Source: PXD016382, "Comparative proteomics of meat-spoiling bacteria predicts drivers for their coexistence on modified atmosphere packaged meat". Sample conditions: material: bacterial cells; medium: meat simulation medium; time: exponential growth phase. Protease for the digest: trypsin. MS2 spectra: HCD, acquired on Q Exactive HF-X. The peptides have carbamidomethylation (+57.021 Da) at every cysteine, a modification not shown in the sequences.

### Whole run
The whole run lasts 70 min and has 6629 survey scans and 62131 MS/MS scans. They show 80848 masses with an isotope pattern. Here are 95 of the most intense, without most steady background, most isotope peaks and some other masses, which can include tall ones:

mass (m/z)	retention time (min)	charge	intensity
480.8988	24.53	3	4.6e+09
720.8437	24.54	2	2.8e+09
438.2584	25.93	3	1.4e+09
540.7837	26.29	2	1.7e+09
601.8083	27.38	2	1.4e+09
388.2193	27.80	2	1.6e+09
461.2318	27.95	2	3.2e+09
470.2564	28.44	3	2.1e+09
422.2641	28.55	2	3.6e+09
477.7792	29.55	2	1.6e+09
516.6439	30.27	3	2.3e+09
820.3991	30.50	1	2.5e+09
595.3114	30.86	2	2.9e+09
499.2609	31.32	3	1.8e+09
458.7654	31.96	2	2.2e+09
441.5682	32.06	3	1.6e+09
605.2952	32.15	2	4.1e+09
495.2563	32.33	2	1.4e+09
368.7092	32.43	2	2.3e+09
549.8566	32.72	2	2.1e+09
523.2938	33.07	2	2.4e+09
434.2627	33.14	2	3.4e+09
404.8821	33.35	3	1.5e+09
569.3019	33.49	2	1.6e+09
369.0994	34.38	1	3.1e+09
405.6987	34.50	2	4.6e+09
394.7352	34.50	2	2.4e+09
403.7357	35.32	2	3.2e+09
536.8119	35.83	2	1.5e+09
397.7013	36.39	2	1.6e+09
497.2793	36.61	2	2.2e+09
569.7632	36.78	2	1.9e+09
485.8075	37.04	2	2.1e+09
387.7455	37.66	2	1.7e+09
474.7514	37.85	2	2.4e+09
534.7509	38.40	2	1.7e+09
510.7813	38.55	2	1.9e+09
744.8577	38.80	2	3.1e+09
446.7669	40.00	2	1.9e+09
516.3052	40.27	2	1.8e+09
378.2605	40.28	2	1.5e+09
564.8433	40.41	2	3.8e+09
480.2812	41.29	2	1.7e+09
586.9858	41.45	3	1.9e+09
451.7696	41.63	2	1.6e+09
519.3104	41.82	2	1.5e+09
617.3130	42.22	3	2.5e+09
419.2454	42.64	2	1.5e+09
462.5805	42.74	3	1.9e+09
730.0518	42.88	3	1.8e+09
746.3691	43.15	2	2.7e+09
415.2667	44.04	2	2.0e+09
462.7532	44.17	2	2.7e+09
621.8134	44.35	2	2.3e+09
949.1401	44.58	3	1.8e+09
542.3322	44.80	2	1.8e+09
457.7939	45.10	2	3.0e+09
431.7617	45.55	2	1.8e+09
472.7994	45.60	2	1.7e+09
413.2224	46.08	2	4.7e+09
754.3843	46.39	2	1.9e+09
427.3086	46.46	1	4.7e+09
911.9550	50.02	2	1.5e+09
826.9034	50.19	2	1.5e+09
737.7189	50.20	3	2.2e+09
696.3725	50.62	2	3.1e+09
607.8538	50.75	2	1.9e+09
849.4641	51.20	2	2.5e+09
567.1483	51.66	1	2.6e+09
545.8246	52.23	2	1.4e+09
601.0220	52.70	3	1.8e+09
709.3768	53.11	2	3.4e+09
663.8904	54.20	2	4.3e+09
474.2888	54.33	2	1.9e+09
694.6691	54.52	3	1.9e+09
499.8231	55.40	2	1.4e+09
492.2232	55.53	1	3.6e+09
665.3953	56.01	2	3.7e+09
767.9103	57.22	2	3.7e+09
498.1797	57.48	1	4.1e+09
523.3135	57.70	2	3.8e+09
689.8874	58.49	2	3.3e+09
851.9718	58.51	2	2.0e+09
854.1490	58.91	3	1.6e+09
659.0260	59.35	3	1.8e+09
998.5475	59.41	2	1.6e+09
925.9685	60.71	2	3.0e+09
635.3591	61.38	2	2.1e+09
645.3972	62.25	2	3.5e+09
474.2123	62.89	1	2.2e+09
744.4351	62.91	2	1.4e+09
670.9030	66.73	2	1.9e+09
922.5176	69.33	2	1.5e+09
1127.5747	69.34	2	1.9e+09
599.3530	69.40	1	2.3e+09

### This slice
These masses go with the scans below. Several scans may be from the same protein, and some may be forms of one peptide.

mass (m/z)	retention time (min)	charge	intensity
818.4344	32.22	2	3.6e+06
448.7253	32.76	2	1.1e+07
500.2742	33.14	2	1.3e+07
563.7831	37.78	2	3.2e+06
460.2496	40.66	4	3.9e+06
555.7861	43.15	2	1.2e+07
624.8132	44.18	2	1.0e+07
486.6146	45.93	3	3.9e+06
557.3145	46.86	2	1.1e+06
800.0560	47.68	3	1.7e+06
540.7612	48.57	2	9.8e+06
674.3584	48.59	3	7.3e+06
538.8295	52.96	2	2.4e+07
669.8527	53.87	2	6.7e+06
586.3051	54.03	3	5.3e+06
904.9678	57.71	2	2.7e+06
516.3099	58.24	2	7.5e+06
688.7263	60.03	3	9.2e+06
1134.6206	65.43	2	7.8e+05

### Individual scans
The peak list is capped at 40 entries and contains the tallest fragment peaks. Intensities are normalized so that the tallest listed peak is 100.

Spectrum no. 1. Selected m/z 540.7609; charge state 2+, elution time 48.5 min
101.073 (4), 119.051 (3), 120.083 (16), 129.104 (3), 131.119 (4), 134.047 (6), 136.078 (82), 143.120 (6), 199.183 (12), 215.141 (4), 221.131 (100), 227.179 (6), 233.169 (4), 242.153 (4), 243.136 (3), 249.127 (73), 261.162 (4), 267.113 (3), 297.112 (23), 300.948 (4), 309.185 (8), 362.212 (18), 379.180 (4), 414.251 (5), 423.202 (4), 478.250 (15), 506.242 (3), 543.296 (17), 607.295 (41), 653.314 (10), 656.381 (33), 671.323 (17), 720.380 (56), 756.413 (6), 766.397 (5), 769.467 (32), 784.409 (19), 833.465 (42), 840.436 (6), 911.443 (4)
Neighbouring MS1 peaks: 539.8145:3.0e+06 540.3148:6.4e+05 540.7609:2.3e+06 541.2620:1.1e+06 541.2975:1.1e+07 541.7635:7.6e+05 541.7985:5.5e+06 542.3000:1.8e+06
Ion assignments: 134.047: y(1) | 297.112: y(2) | 267.113: b(2) | 423.202: b(4) | 671.323: b(6) | 784.409: b(7) | 506.242: b(5)-H2O | 653.314: b(6)-H2O | 766.397: b(7)-H2O | 756.413: a(7) | 120.083: imm. F | 136.078: imm. Y
Candidates, best first:
1. EHGVTFLYD	firm, 99%
Probably co-isolated: TFIIEVM(ox)GR/2 at m/z 541.30, with 249.127: b(2) | 362.212: b(3) | 379.180: y(3) | 478.250: y(4) | 607.295: y(5) | 720.380: y(6) | 833.465: y(7)

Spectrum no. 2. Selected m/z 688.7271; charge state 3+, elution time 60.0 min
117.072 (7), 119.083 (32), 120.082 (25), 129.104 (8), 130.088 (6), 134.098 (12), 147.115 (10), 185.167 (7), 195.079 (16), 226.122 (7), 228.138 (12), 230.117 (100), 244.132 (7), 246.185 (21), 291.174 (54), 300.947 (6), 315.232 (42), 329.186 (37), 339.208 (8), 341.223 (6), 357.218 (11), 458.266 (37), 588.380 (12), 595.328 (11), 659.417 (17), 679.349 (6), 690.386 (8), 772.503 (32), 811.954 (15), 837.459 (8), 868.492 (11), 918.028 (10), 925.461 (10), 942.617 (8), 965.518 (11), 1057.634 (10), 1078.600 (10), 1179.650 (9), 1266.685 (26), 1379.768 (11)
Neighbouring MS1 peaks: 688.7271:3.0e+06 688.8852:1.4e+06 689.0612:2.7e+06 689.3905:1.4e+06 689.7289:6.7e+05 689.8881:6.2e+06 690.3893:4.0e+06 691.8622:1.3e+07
Ion assignments: 147.115: y(1) | 246.185: y(2) | 458.266: y(4) | 595.328: y(5) | 837.459: y(7) | 965.518: y(8) | 1078.600: y(9) | 1179.650: y(10) | 1266.685: y(11) | 1379.768: y(12) | 690.386: y(12)^2+ | 811.954: y(15)^2+ | 868.492: y(16)^2+ | 918.028: y(17)^2+ | 230.117: b(2) | 329.186: b(3) | 129.104: y(1)-H2O | 130.088: y(1)-NH3 | 226.122: int. GSV-H2O | 228.138: int. QV | 244.132: int. GSV | 341.223: int. QVI | 357.218: int. VIGS
Candidates, best first:
1. TQVIGSVISTLQELHPDVK	firm, 99%
Probably co-isolated: DGFDGILAGGITLK/2 at m/z 688.89, with 588.380: y(6) | 659.417: y(7) | 772.503: y(8) | 1057.634: y(11)

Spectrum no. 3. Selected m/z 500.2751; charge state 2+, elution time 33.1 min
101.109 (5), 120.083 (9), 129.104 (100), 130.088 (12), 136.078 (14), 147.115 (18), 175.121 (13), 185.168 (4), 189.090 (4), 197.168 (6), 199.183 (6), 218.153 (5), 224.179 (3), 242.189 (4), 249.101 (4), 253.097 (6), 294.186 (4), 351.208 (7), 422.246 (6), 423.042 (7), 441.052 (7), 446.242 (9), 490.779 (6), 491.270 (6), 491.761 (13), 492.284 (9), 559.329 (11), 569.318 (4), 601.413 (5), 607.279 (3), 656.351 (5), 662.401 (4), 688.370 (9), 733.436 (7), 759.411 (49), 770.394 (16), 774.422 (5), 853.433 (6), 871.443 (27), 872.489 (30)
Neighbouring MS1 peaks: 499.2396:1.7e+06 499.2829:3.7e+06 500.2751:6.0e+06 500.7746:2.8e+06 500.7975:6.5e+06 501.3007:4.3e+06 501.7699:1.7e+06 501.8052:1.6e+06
Ion assignments: 147.115: y(1) | 294.186: y(2) | 351.208: y(3) | 422.246: y(4) | 569.318: y(5) | 656.351: y(6) | 770.394: y(7) | 871.443: y(8) | 853.433: b(8) | 129.104: y(1)-H2O | 130.088: y(1)-NH3 | 101.109: a(1) | 491.270: parent-H2O^2+ | 491.761: parent-NH3^2+ | 120.083: imm. F
Candidates, best first:
1. KTNSFAGFK	firm, 99%
Probably co-isolated: KLAEIGVDR/2 at m/z 500.80, with 175.121: y(1) | 242.189: b(2) | 446.242: y(4) | 559.329: y(5) | 688.370: y(6) | 759.411: y(7)

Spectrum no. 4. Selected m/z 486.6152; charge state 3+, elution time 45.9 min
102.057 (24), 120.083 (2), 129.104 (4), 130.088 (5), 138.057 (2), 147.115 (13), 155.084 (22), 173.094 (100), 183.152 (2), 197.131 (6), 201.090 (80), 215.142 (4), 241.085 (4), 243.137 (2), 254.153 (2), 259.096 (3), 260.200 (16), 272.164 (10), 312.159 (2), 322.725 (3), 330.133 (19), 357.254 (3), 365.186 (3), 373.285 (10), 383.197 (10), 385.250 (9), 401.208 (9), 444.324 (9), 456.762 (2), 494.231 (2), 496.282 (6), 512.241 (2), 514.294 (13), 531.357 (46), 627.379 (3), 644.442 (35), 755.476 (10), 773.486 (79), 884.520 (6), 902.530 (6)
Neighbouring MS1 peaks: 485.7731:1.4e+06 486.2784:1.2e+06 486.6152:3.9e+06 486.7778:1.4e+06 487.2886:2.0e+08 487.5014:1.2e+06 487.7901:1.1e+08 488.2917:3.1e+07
Ion assignments: -
Candidates, best first: no peptide assigned

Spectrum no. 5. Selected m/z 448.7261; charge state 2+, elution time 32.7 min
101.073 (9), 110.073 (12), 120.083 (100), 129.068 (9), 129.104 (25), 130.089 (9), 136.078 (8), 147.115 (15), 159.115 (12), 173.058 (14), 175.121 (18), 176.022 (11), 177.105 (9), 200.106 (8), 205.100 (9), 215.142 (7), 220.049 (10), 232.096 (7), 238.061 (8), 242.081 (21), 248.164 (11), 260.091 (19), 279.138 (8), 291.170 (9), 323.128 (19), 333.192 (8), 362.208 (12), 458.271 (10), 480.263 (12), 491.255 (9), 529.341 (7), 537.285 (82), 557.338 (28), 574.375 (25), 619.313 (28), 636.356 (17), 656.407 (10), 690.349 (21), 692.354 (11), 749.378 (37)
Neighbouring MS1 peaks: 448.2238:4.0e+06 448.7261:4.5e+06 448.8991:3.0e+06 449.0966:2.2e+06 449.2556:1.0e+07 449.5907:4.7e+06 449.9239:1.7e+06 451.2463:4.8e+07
Ion assignments: 175.121: y(1) | 333.192: y(3) | 480.263: y(4) | 537.285: y(5) | 636.356: y(6) | 173.058: b(2) | 260.091: b(3) | 242.081: b(3)-H2O | 232.096: a(3) | 177.105: int. GF-CO | 205.100: int. GF | 120.083: imm. F
Candidates, best first:
1. DGSVGFSAR picked at isotope +1	good, 90%
2. FGDDTITK	speculative, 5%
Probably co-isolated: KTDLVVAGAEAGSK/3 at m/z 449.26, with 147.115: y(1) | 291.170: y(3) | 362.208: y(4) | 458.271: b(4) | 491.255: y(5) | 557.338: b(5) | 619.313: y(7) | 656.407: b(6) | 690.349: y(8)

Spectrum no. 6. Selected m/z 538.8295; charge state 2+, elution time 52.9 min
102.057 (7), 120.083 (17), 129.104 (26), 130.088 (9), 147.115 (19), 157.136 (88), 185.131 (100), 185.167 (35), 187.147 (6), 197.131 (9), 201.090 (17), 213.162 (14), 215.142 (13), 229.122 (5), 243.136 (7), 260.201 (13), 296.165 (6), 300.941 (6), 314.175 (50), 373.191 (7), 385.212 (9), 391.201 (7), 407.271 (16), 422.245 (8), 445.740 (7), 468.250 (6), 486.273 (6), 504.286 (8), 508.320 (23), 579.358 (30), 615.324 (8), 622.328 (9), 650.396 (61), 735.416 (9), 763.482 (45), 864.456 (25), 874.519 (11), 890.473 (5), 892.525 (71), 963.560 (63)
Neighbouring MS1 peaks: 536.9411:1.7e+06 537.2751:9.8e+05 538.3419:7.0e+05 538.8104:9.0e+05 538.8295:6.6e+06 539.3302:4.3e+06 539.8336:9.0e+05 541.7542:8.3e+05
Ion assignments: 147.115: y(1) | 260.201: y(2) | 407.271: y(3) | 508.320: y(4) | 579.358: y(5) | 650.396: y(6) | 763.482: y(7) | 892.525: y(8) | 963.560: y(9) | 185.131: b(2) | 314.175: b(3) | 129.104: y(1)-H2O | 130.088: y(1)-NH3 | 874.519: y(8)-H2O | 296.165: b(3)-H2O | 157.136: a(2) | 201.090: int. AE | 215.142: int. EL-CO | 243.136: int. EL | 385.212: int. AELA | 391.201: int. AATF | 102.057: imm. E | 120.083: imm. F
Candidates, best first:
1. IAELAATFIK	firm, 99%
Probably co-isolated: IVELAEGFAK/2 at m/z 538.81, with 213.162: b(2) | 422.245: y(4) | 622.328: y(6) | 735.416: y(7) | 864.456: y(8)

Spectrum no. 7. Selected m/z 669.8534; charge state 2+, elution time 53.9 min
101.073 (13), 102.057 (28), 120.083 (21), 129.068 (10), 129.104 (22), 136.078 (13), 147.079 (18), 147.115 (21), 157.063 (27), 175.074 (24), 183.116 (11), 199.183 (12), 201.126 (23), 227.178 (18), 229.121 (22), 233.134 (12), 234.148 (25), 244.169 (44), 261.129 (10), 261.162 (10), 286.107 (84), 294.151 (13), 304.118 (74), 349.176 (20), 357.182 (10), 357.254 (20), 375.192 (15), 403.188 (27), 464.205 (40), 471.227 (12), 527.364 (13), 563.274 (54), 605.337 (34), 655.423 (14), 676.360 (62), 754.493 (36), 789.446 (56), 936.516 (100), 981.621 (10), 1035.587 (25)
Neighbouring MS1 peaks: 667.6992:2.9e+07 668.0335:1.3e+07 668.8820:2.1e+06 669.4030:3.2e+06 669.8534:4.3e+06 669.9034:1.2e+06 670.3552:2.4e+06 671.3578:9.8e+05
Ion assignments: 147.115: y(1) | 234.148: y(2) | 349.176: y(3) | 464.205: y(4) | 563.274: y(5) | 676.360: y(6) | 789.446: y(7) | 936.516: y(8) | 1035.587: y(9) | 175.074: b(2) | 304.118: b(3) | 403.188: b(4) | 129.104: y(1)-H2O | 157.063: b(2)-H2O | 286.107: b(3)-H2O | 147.079: a(2) | 375.192: a(4) | 199.183: int. LL-CO | 227.178: int. LL | 261.162: int. FL | 102.057: imm. E | 120.083: imm. F
Candidates, best first:
1. SSEVFLLVDDSK	firm, 99%
Probably co-isolated: LDQNIVQGILPK/2 at m/z 669.40, with 229.121: b(2) | 244.169: y(2) | 357.182: b(3) | 357.254: y(3) | 471.227: b(4) | 527.364: y(5) | 655.423: y(6) | 754.493: y(7) | 981.621: y(9)

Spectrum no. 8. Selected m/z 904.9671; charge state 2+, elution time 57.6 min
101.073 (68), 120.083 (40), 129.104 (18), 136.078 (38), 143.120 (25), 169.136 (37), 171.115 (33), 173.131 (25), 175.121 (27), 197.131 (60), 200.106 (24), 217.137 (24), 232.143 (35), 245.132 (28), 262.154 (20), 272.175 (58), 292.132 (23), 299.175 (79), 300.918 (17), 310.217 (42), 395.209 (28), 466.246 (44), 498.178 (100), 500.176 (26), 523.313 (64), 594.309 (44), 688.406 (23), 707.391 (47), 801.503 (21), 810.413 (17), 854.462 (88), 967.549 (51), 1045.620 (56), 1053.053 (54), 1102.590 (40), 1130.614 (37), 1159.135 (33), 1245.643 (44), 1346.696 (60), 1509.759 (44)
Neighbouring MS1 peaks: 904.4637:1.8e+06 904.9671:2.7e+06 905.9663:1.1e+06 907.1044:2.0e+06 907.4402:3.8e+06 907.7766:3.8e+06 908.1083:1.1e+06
Ion assignments: 175.121: y(1) | 232.143: y(2) | 395.209: y(3) | 466.246: y(4) | 594.309: y(5) | 707.391: y(6) | 854.462: y(7) | 967.549: y(8) | 1130.614: y(9) | 1245.643: y(10) | 1346.696: y(11) | 1509.759: y(12) | 171.115: b(2) | 299.175: b(3) | 810.413: y(13)-H2O^2+ | 143.120: a(2) | 200.106: int. AQ | 292.132: int. QY | 101.073: imm. Q | 120.083: imm. F | 136.078: imm. Y
Candidates, best first:
1. VAQYTDYLFLQAYGR picked at isotope +1	firm, 99%

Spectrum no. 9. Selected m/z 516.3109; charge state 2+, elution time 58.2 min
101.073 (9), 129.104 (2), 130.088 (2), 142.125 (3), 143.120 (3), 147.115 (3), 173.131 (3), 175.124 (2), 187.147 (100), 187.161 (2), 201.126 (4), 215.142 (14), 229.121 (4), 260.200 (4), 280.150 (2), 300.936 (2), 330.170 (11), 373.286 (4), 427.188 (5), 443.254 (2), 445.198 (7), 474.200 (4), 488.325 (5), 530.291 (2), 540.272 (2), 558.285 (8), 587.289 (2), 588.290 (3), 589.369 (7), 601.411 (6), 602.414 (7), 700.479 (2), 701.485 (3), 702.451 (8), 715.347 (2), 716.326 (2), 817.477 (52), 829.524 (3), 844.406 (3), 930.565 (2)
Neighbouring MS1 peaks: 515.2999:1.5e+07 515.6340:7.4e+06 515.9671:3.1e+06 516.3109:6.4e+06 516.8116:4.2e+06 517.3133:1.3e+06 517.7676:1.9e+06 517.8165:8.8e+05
Ion assignments: 147.115: y(1) | 260.200: y(2) | 373.286: y(3) | 589.369: y(5) | 702.451: y(6) | 817.477: y(7) | 930.565: y(8) | 215.142: b(2) | 330.170: b(3) | 443.254: b(4) | 530.291: b(5) | 129.104: y(1)-H2O | 130.088: y(1)-NH3 | 187.147: a(2) | 173.131: int. IS-CO | 201.126: int. IS | 229.121: int. ID | 445.198: int. DISE
Candidates, best first:
1. TIDISELLK	firm, 99%
Probably co-isolated: SRDDLQQVISLLR/3 at m/z 514.97, with 474.200: b(4) | 488.325: y(4) | 587.289: b(5) | 601.411: y(5) | 700.479: y(6) | 715.347: b(6)

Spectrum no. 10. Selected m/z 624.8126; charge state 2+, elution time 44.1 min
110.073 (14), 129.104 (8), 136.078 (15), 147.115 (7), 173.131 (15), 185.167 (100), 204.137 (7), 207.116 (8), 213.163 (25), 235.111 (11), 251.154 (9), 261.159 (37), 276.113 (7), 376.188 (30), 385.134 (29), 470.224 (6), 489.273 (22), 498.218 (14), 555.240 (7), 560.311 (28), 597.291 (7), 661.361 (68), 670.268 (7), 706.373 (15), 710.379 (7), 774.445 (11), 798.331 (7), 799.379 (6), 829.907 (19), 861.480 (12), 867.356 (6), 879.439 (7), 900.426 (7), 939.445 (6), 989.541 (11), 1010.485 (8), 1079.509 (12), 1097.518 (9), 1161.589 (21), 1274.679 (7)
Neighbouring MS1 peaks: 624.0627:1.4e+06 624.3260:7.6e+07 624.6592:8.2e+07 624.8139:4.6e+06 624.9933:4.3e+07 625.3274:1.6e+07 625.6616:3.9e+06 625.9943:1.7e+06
Ion assignments: 147.115: y(1) | 799.379: y(6) | 900.426: y(7) | 235.111: b(2) | 129.104: y(1)-H2O | 207.116: a(2) | 136.078: imm. Y
Candidates, best first:
1. YALTTYCDLK picked at isotope +1	fair, 70%

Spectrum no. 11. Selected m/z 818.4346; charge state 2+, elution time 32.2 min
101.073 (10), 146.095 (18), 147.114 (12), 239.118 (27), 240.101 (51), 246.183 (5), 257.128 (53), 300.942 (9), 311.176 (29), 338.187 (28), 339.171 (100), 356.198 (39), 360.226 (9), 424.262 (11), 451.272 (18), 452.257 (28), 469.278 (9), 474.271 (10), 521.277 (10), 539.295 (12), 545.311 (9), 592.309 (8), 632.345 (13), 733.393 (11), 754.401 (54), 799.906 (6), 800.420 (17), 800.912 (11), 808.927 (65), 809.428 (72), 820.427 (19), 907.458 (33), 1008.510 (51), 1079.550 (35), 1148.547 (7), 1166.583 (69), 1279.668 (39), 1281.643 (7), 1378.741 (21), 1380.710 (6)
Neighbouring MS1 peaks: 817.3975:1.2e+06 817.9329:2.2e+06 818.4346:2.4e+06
Ion assignments: 147.114: y(1) | 246.183: y(2) | 360.226: y(3) | 474.271: y(4) | 545.311: y(5) | 632.345: y(6) | 733.393: y(7) | 820.427: y(8) | 907.458: y(9) | 1008.510: y(10) | 1079.550: y(11) | 1166.583: y(12) | 1279.668: y(13) | 1378.741: y(14) | 257.128: b(2) | 356.198: b(3) | 469.278: b(4) | 239.118: b(2)-H2O | 240.101: b(2)-NH3 | 338.187: b(3)-H2O | 339.171: b(3)-NH3 | 451.272: b(4)-H2O | 452.257: b(4)-NH3 | 539.295: b(5)-NH3 | 101.073: a(1) | 808.927: parent-H2O^2+ | 809.428: parent-NH3^2+
Candidates, best first:
1. QQVLSATSSTSANNVK picked at isotope +1	firm, 99%

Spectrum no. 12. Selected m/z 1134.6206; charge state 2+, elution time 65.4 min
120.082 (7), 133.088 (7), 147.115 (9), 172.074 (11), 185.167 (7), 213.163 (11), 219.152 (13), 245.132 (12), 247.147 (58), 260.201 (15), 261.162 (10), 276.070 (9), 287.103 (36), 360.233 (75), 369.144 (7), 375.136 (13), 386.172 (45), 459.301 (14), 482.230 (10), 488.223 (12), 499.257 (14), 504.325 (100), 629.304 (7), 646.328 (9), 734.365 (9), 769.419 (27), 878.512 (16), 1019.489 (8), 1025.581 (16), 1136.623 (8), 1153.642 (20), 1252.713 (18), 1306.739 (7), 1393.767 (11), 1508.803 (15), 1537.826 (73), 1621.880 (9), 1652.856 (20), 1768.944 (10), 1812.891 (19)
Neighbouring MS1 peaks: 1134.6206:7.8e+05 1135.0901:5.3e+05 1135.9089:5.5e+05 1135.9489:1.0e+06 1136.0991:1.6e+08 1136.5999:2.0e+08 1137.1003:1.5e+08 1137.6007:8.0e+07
Ion assignments: 147.115: y(1) | 260.201: y(2) | 504.325: y(4) | 1306.739: y(12) | 1393.767: y(13) | 1508.803: y(14) | 1621.880: y(15) | 1768.944: y(16) | 172.074: b(2) | 287.103: b(3) | 386.172: b(4) | 499.257: b(5) | 646.328: b(6) | 369.144: b(4)-NH3 | 482.230: b(5)-NH3 | 629.304: b(6)-NH3 | 185.167: int. VI-CO | 213.163: int. VI | 245.132: int. PF | 261.162: int. IF | 360.233: int. VIF | 120.082: imm. F
Candidates, best first:
1. NGDVIFLDSGTTTSELIPFIK picked at isotope +1	good, 90%

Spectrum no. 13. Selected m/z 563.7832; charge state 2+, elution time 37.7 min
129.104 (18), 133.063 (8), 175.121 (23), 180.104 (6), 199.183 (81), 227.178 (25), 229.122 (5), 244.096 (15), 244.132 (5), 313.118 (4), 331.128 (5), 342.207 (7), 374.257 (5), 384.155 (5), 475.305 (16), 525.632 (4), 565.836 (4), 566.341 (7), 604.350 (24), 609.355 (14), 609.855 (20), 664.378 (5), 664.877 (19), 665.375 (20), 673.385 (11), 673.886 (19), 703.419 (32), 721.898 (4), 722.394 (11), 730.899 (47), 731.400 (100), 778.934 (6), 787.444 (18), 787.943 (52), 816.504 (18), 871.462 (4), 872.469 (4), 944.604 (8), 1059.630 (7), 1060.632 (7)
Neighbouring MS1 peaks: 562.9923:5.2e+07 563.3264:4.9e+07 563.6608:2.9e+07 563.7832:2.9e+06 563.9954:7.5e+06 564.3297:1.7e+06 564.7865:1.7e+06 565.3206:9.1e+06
Ion assignments: -
Candidates, best first:
1. LM(ox)EEFQVSK	tentative, 60%

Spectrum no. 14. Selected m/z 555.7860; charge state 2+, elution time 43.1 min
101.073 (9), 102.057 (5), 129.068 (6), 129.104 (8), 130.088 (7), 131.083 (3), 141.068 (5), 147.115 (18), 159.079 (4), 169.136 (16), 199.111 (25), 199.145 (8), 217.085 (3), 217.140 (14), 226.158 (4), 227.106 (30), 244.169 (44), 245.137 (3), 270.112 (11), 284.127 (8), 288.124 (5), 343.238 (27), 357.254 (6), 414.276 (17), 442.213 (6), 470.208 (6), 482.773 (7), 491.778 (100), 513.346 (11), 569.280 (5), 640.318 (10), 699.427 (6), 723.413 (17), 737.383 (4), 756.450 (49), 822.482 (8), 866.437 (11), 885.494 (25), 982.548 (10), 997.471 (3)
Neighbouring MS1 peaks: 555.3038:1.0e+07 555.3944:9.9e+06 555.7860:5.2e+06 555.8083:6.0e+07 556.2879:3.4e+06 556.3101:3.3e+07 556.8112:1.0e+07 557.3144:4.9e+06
Ion assignments: 147.115: y(1) | 737.383: y(6) | 866.437: y(7) | 997.471: y(8) | 130.088: y(1)-NH3 | 217.140: a(2)
Candidates, best first:
1. LMEEFQVSK	good, 90%

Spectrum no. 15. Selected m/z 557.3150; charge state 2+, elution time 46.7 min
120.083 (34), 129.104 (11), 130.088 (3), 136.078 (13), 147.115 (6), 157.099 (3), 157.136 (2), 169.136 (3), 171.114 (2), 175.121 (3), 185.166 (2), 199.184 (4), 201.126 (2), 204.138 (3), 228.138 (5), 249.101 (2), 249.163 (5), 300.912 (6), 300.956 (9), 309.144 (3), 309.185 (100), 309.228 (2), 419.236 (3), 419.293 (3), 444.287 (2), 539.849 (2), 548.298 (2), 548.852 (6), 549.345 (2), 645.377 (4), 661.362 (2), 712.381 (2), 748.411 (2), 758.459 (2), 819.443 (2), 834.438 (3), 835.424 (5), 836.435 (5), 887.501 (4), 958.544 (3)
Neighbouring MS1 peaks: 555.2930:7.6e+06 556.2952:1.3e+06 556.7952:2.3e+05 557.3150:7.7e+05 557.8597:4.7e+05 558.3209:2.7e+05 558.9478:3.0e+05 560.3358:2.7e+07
Ion assignments: -
Candidates, best first: no confident match

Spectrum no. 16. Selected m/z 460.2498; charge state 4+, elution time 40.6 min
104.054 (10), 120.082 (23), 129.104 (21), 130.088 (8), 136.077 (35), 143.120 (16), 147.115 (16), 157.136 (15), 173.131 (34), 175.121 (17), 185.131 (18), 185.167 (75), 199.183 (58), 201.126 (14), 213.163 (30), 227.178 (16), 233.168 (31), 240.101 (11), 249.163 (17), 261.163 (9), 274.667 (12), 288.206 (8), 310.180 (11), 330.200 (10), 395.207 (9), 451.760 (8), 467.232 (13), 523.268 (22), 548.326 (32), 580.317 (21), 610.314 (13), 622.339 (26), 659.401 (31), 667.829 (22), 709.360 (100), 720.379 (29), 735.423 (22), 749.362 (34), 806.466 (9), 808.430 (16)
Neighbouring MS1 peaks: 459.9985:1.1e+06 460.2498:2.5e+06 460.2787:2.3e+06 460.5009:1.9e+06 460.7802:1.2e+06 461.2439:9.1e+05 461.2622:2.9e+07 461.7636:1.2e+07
Ion assignments: 147.115: y(1) | 310.180: y(2) | 610.314: y(10)^2+ | 667.829: y(11)^2+ | 749.362: y(12)^2+ | 227.178: b(2) | 129.104: y(1)-H2O | 130.088: y(1)-NH3 | 199.183: a(2) | 136.077: imm. Y
Candidates, best first:
1. LLIYDTNKDNHSLYK picked at isotope +1	good, 90%

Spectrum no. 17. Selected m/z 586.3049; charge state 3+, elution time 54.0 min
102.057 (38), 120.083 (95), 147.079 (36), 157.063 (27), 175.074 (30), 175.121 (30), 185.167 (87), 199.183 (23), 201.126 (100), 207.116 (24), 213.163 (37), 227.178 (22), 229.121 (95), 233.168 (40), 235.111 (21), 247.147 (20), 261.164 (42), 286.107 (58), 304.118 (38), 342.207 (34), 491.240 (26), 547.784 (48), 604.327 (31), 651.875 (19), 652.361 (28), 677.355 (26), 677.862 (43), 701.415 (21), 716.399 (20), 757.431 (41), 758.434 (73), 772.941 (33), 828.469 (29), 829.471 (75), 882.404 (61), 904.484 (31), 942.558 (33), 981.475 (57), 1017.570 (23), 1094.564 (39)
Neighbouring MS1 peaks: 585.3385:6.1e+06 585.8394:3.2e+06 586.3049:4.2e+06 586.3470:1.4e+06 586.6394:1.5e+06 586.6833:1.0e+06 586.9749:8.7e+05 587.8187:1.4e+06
Against scan 7, the neutral mass is about 418.20 Da heavier. The peaks in common include scan 7's b(2) and b(3). Moved by the same mass: that scan's y(4) to 882.404 (y(7) here), y(5) to 981.475 (y(8) here), y(6) to 1094.564 (y(9) here).
Ion assignments: 175.121: y(1) | 882.404: y(7) | 981.475: y(8) | 491.240: y(8)^2+ | 1094.564: y(9) | 547.784: y(9)^2+ | 604.327: y(10)^2+ | 677.862: y(11)^2+ | 175.074: b(2) | 304.118: b(3) | 157.063: b(2)-H2O | 286.107: b(3)-H2O | 147.079: a(2) | 102.057: imm. E | 120.083: imm. F
Candidates, best first:
1. SSEVFLLVDDSKFDR	firm, 99%

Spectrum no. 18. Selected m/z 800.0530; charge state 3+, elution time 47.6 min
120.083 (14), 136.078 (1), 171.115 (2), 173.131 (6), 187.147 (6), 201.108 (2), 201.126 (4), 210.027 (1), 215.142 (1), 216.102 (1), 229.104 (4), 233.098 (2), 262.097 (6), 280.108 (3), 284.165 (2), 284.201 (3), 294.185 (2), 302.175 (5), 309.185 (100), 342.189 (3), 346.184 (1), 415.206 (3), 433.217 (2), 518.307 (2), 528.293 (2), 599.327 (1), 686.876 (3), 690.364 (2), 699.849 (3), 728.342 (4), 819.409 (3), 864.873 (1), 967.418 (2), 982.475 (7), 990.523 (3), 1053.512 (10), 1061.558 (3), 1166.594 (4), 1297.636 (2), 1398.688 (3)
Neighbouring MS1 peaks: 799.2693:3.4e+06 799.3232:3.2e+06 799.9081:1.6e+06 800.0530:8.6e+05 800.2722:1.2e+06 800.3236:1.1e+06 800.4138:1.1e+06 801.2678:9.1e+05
Ion assignments: 864.873: y(14)^2+ | 215.142: b(2) | 294.185: b(3)-H2O | 187.147: a(2) | 284.201: a(3) | 136.078: imm. Y
Candidates, best first:
1. TIPMIITNEEPNEHYM(ox)TYGK picked at isotope +1	speculative, 25%
2. TIPM(ox)IITNEEPNEHYMTYGK picked at isotope +1	speculative, 5%

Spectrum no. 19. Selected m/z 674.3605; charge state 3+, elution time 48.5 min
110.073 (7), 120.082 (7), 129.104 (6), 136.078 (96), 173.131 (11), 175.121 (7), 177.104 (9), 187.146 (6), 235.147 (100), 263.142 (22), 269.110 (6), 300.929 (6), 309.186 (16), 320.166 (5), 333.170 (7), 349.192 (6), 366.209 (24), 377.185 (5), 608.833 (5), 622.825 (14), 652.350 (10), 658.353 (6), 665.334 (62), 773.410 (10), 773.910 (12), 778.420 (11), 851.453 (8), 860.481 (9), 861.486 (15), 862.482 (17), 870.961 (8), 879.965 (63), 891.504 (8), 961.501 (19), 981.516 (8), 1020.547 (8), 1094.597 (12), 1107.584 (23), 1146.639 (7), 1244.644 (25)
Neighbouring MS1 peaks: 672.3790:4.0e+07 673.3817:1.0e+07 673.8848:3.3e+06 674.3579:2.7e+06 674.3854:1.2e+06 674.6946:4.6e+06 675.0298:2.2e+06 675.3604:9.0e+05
Ion assignments: 175.121: y(1) | 665.334: y(5) | 333.170: y(5)^2+ | 778.420: y(6) | 891.504: y(7) | 1020.547: y(8) | 1107.584: y(9) | 1244.644: y(10) | 622.825: y(10)^2+ | 773.410: y(13)^2+ | 851.453: y(15)^2+ | 879.965: y(16)^2+ | 961.501: y(17)^2+ | 263.142: b(2) | 320.166: b(3) | 377.185: b(4) | 870.961: y(16)-H2O^2+ | 235.147: a(2) | 349.192: a(4) | 110.073: imm. H | 136.078: imm. Y | 773.910: y(13)^2+ iso1
Candidates, best first:
1. VYGGVSTIHSELIPYTER	firm, 99%

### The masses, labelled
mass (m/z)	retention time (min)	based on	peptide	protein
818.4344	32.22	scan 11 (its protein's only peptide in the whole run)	QQVLSATSSTSANNVK picked at isotope +1	ABC transporter permease (A0AAW9K4M8) (rests on one peptide)
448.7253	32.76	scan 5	DGSVGFSAR picked at isotope +1	DUF4357 domain-containing protein (A0AAW9K5Y7)
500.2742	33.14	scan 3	KTNSFAGFK	DeoR/GlpR family DNA-binding transcription regulator (A0AAW9JP69)
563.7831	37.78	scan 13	LM(ox)EEFQVSK (uncertain)	DeoR/GlpR family DNA-binding transcription regulator (A0AAW9JP69), if the peptide is right
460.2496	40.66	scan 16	LLIYDTNKDNHSLYK picked at isotope +1	mannosyl-glycoprotein endo-beta-N-acetylglucosaminidase (A0AAW9K6L4)
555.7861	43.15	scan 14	LMEEFQVSK	DeoR/GlpR family DNA-binding transcription regulator (A0AAW9JP69)
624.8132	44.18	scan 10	YALTTYCDLK picked at isotope +1 (uncertain)	DeoR/GlpR family DNA-binding transcription regulator (A0AAW9JP69), if the peptide is right
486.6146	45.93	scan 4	unlabelled	-
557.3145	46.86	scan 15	unlabelled	-
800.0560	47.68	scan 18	TIPMIITNEEPNEHYM(ox)TYGK picked at isotope +1 (only a guess)	DeoR/GlpR family DNA-binding transcription regulator (A0AAW9JP69), if the peptide is right
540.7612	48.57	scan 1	EHGVTFLYD	DeoR/GlpR family DNA-binding transcription regulator (A0AAW9JP69)
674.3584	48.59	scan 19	VYGGVSTIHSELIPYTER	DeoR/GlpR family DNA-binding transcription regulator (A0AAW9JP69)
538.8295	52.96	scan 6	IAELAATFIK	DeoR/GlpR family DNA-binding transcription regulator (A0AAW9JP69)
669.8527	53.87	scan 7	SSEVFLLVDDSK	DeoR/GlpR family DNA-binding transcription regulator (A0AAW9JP69)
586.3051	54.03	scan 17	SSEVFLLVDDSKFDR	DeoR/GlpR family DNA-binding transcription regulator (A0AAW9JP69)
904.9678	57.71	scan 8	VAQYTDYLFLQAYGR picked at isotope +1	mannosyl-glycoprotein endo-beta-N-acetylglucosaminidase (A0AAW9K6L4)
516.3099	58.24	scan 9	TIDISELLK	mannosyl-glycoprotein endo-beta-N-acetylglucosaminidase (A0AAW9K6L4)
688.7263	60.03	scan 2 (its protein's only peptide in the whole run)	TQVIGSVISTLQELHPDVK	ABC transporter permease (A0AAW9K4M8) (rests on one peptide)
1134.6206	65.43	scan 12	NGDVIFLDSGTTTSELIPFIK picked at isotope +1	DeoR/GlpR family DNA-binding transcription regulator (A0AAW9JP69)

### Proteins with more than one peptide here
- Scans 1, 3, 6, 7, 12, 14, 17 and 19: 8 peptides of DeoR/GlpR family DNA-binding transcription regulator (RAK27_07135, A0AAW9JP69). These scans cover residues 25-33, 52-69, 80-110, 145-153, 197-211 and 242-250 of its 250 residues. Scans 10, 13 and 18 may belong here too.
- Scans 2 and 11: 2 peptides of ABC transporter permease (RAK27_06595, A0AAW9K4M8). These scans cover residues 46-61 and 248-266 of its 414 residues.
- Scans 8, 9 and 16: 3 peptides of mannosyl-glycoprotein endo-beta-N-acetylglucosaminidase (RAK27_10145, A0AAW9K6L4). These scans cover residues 111-119, 188-202 and 204-218 of its 316 residues.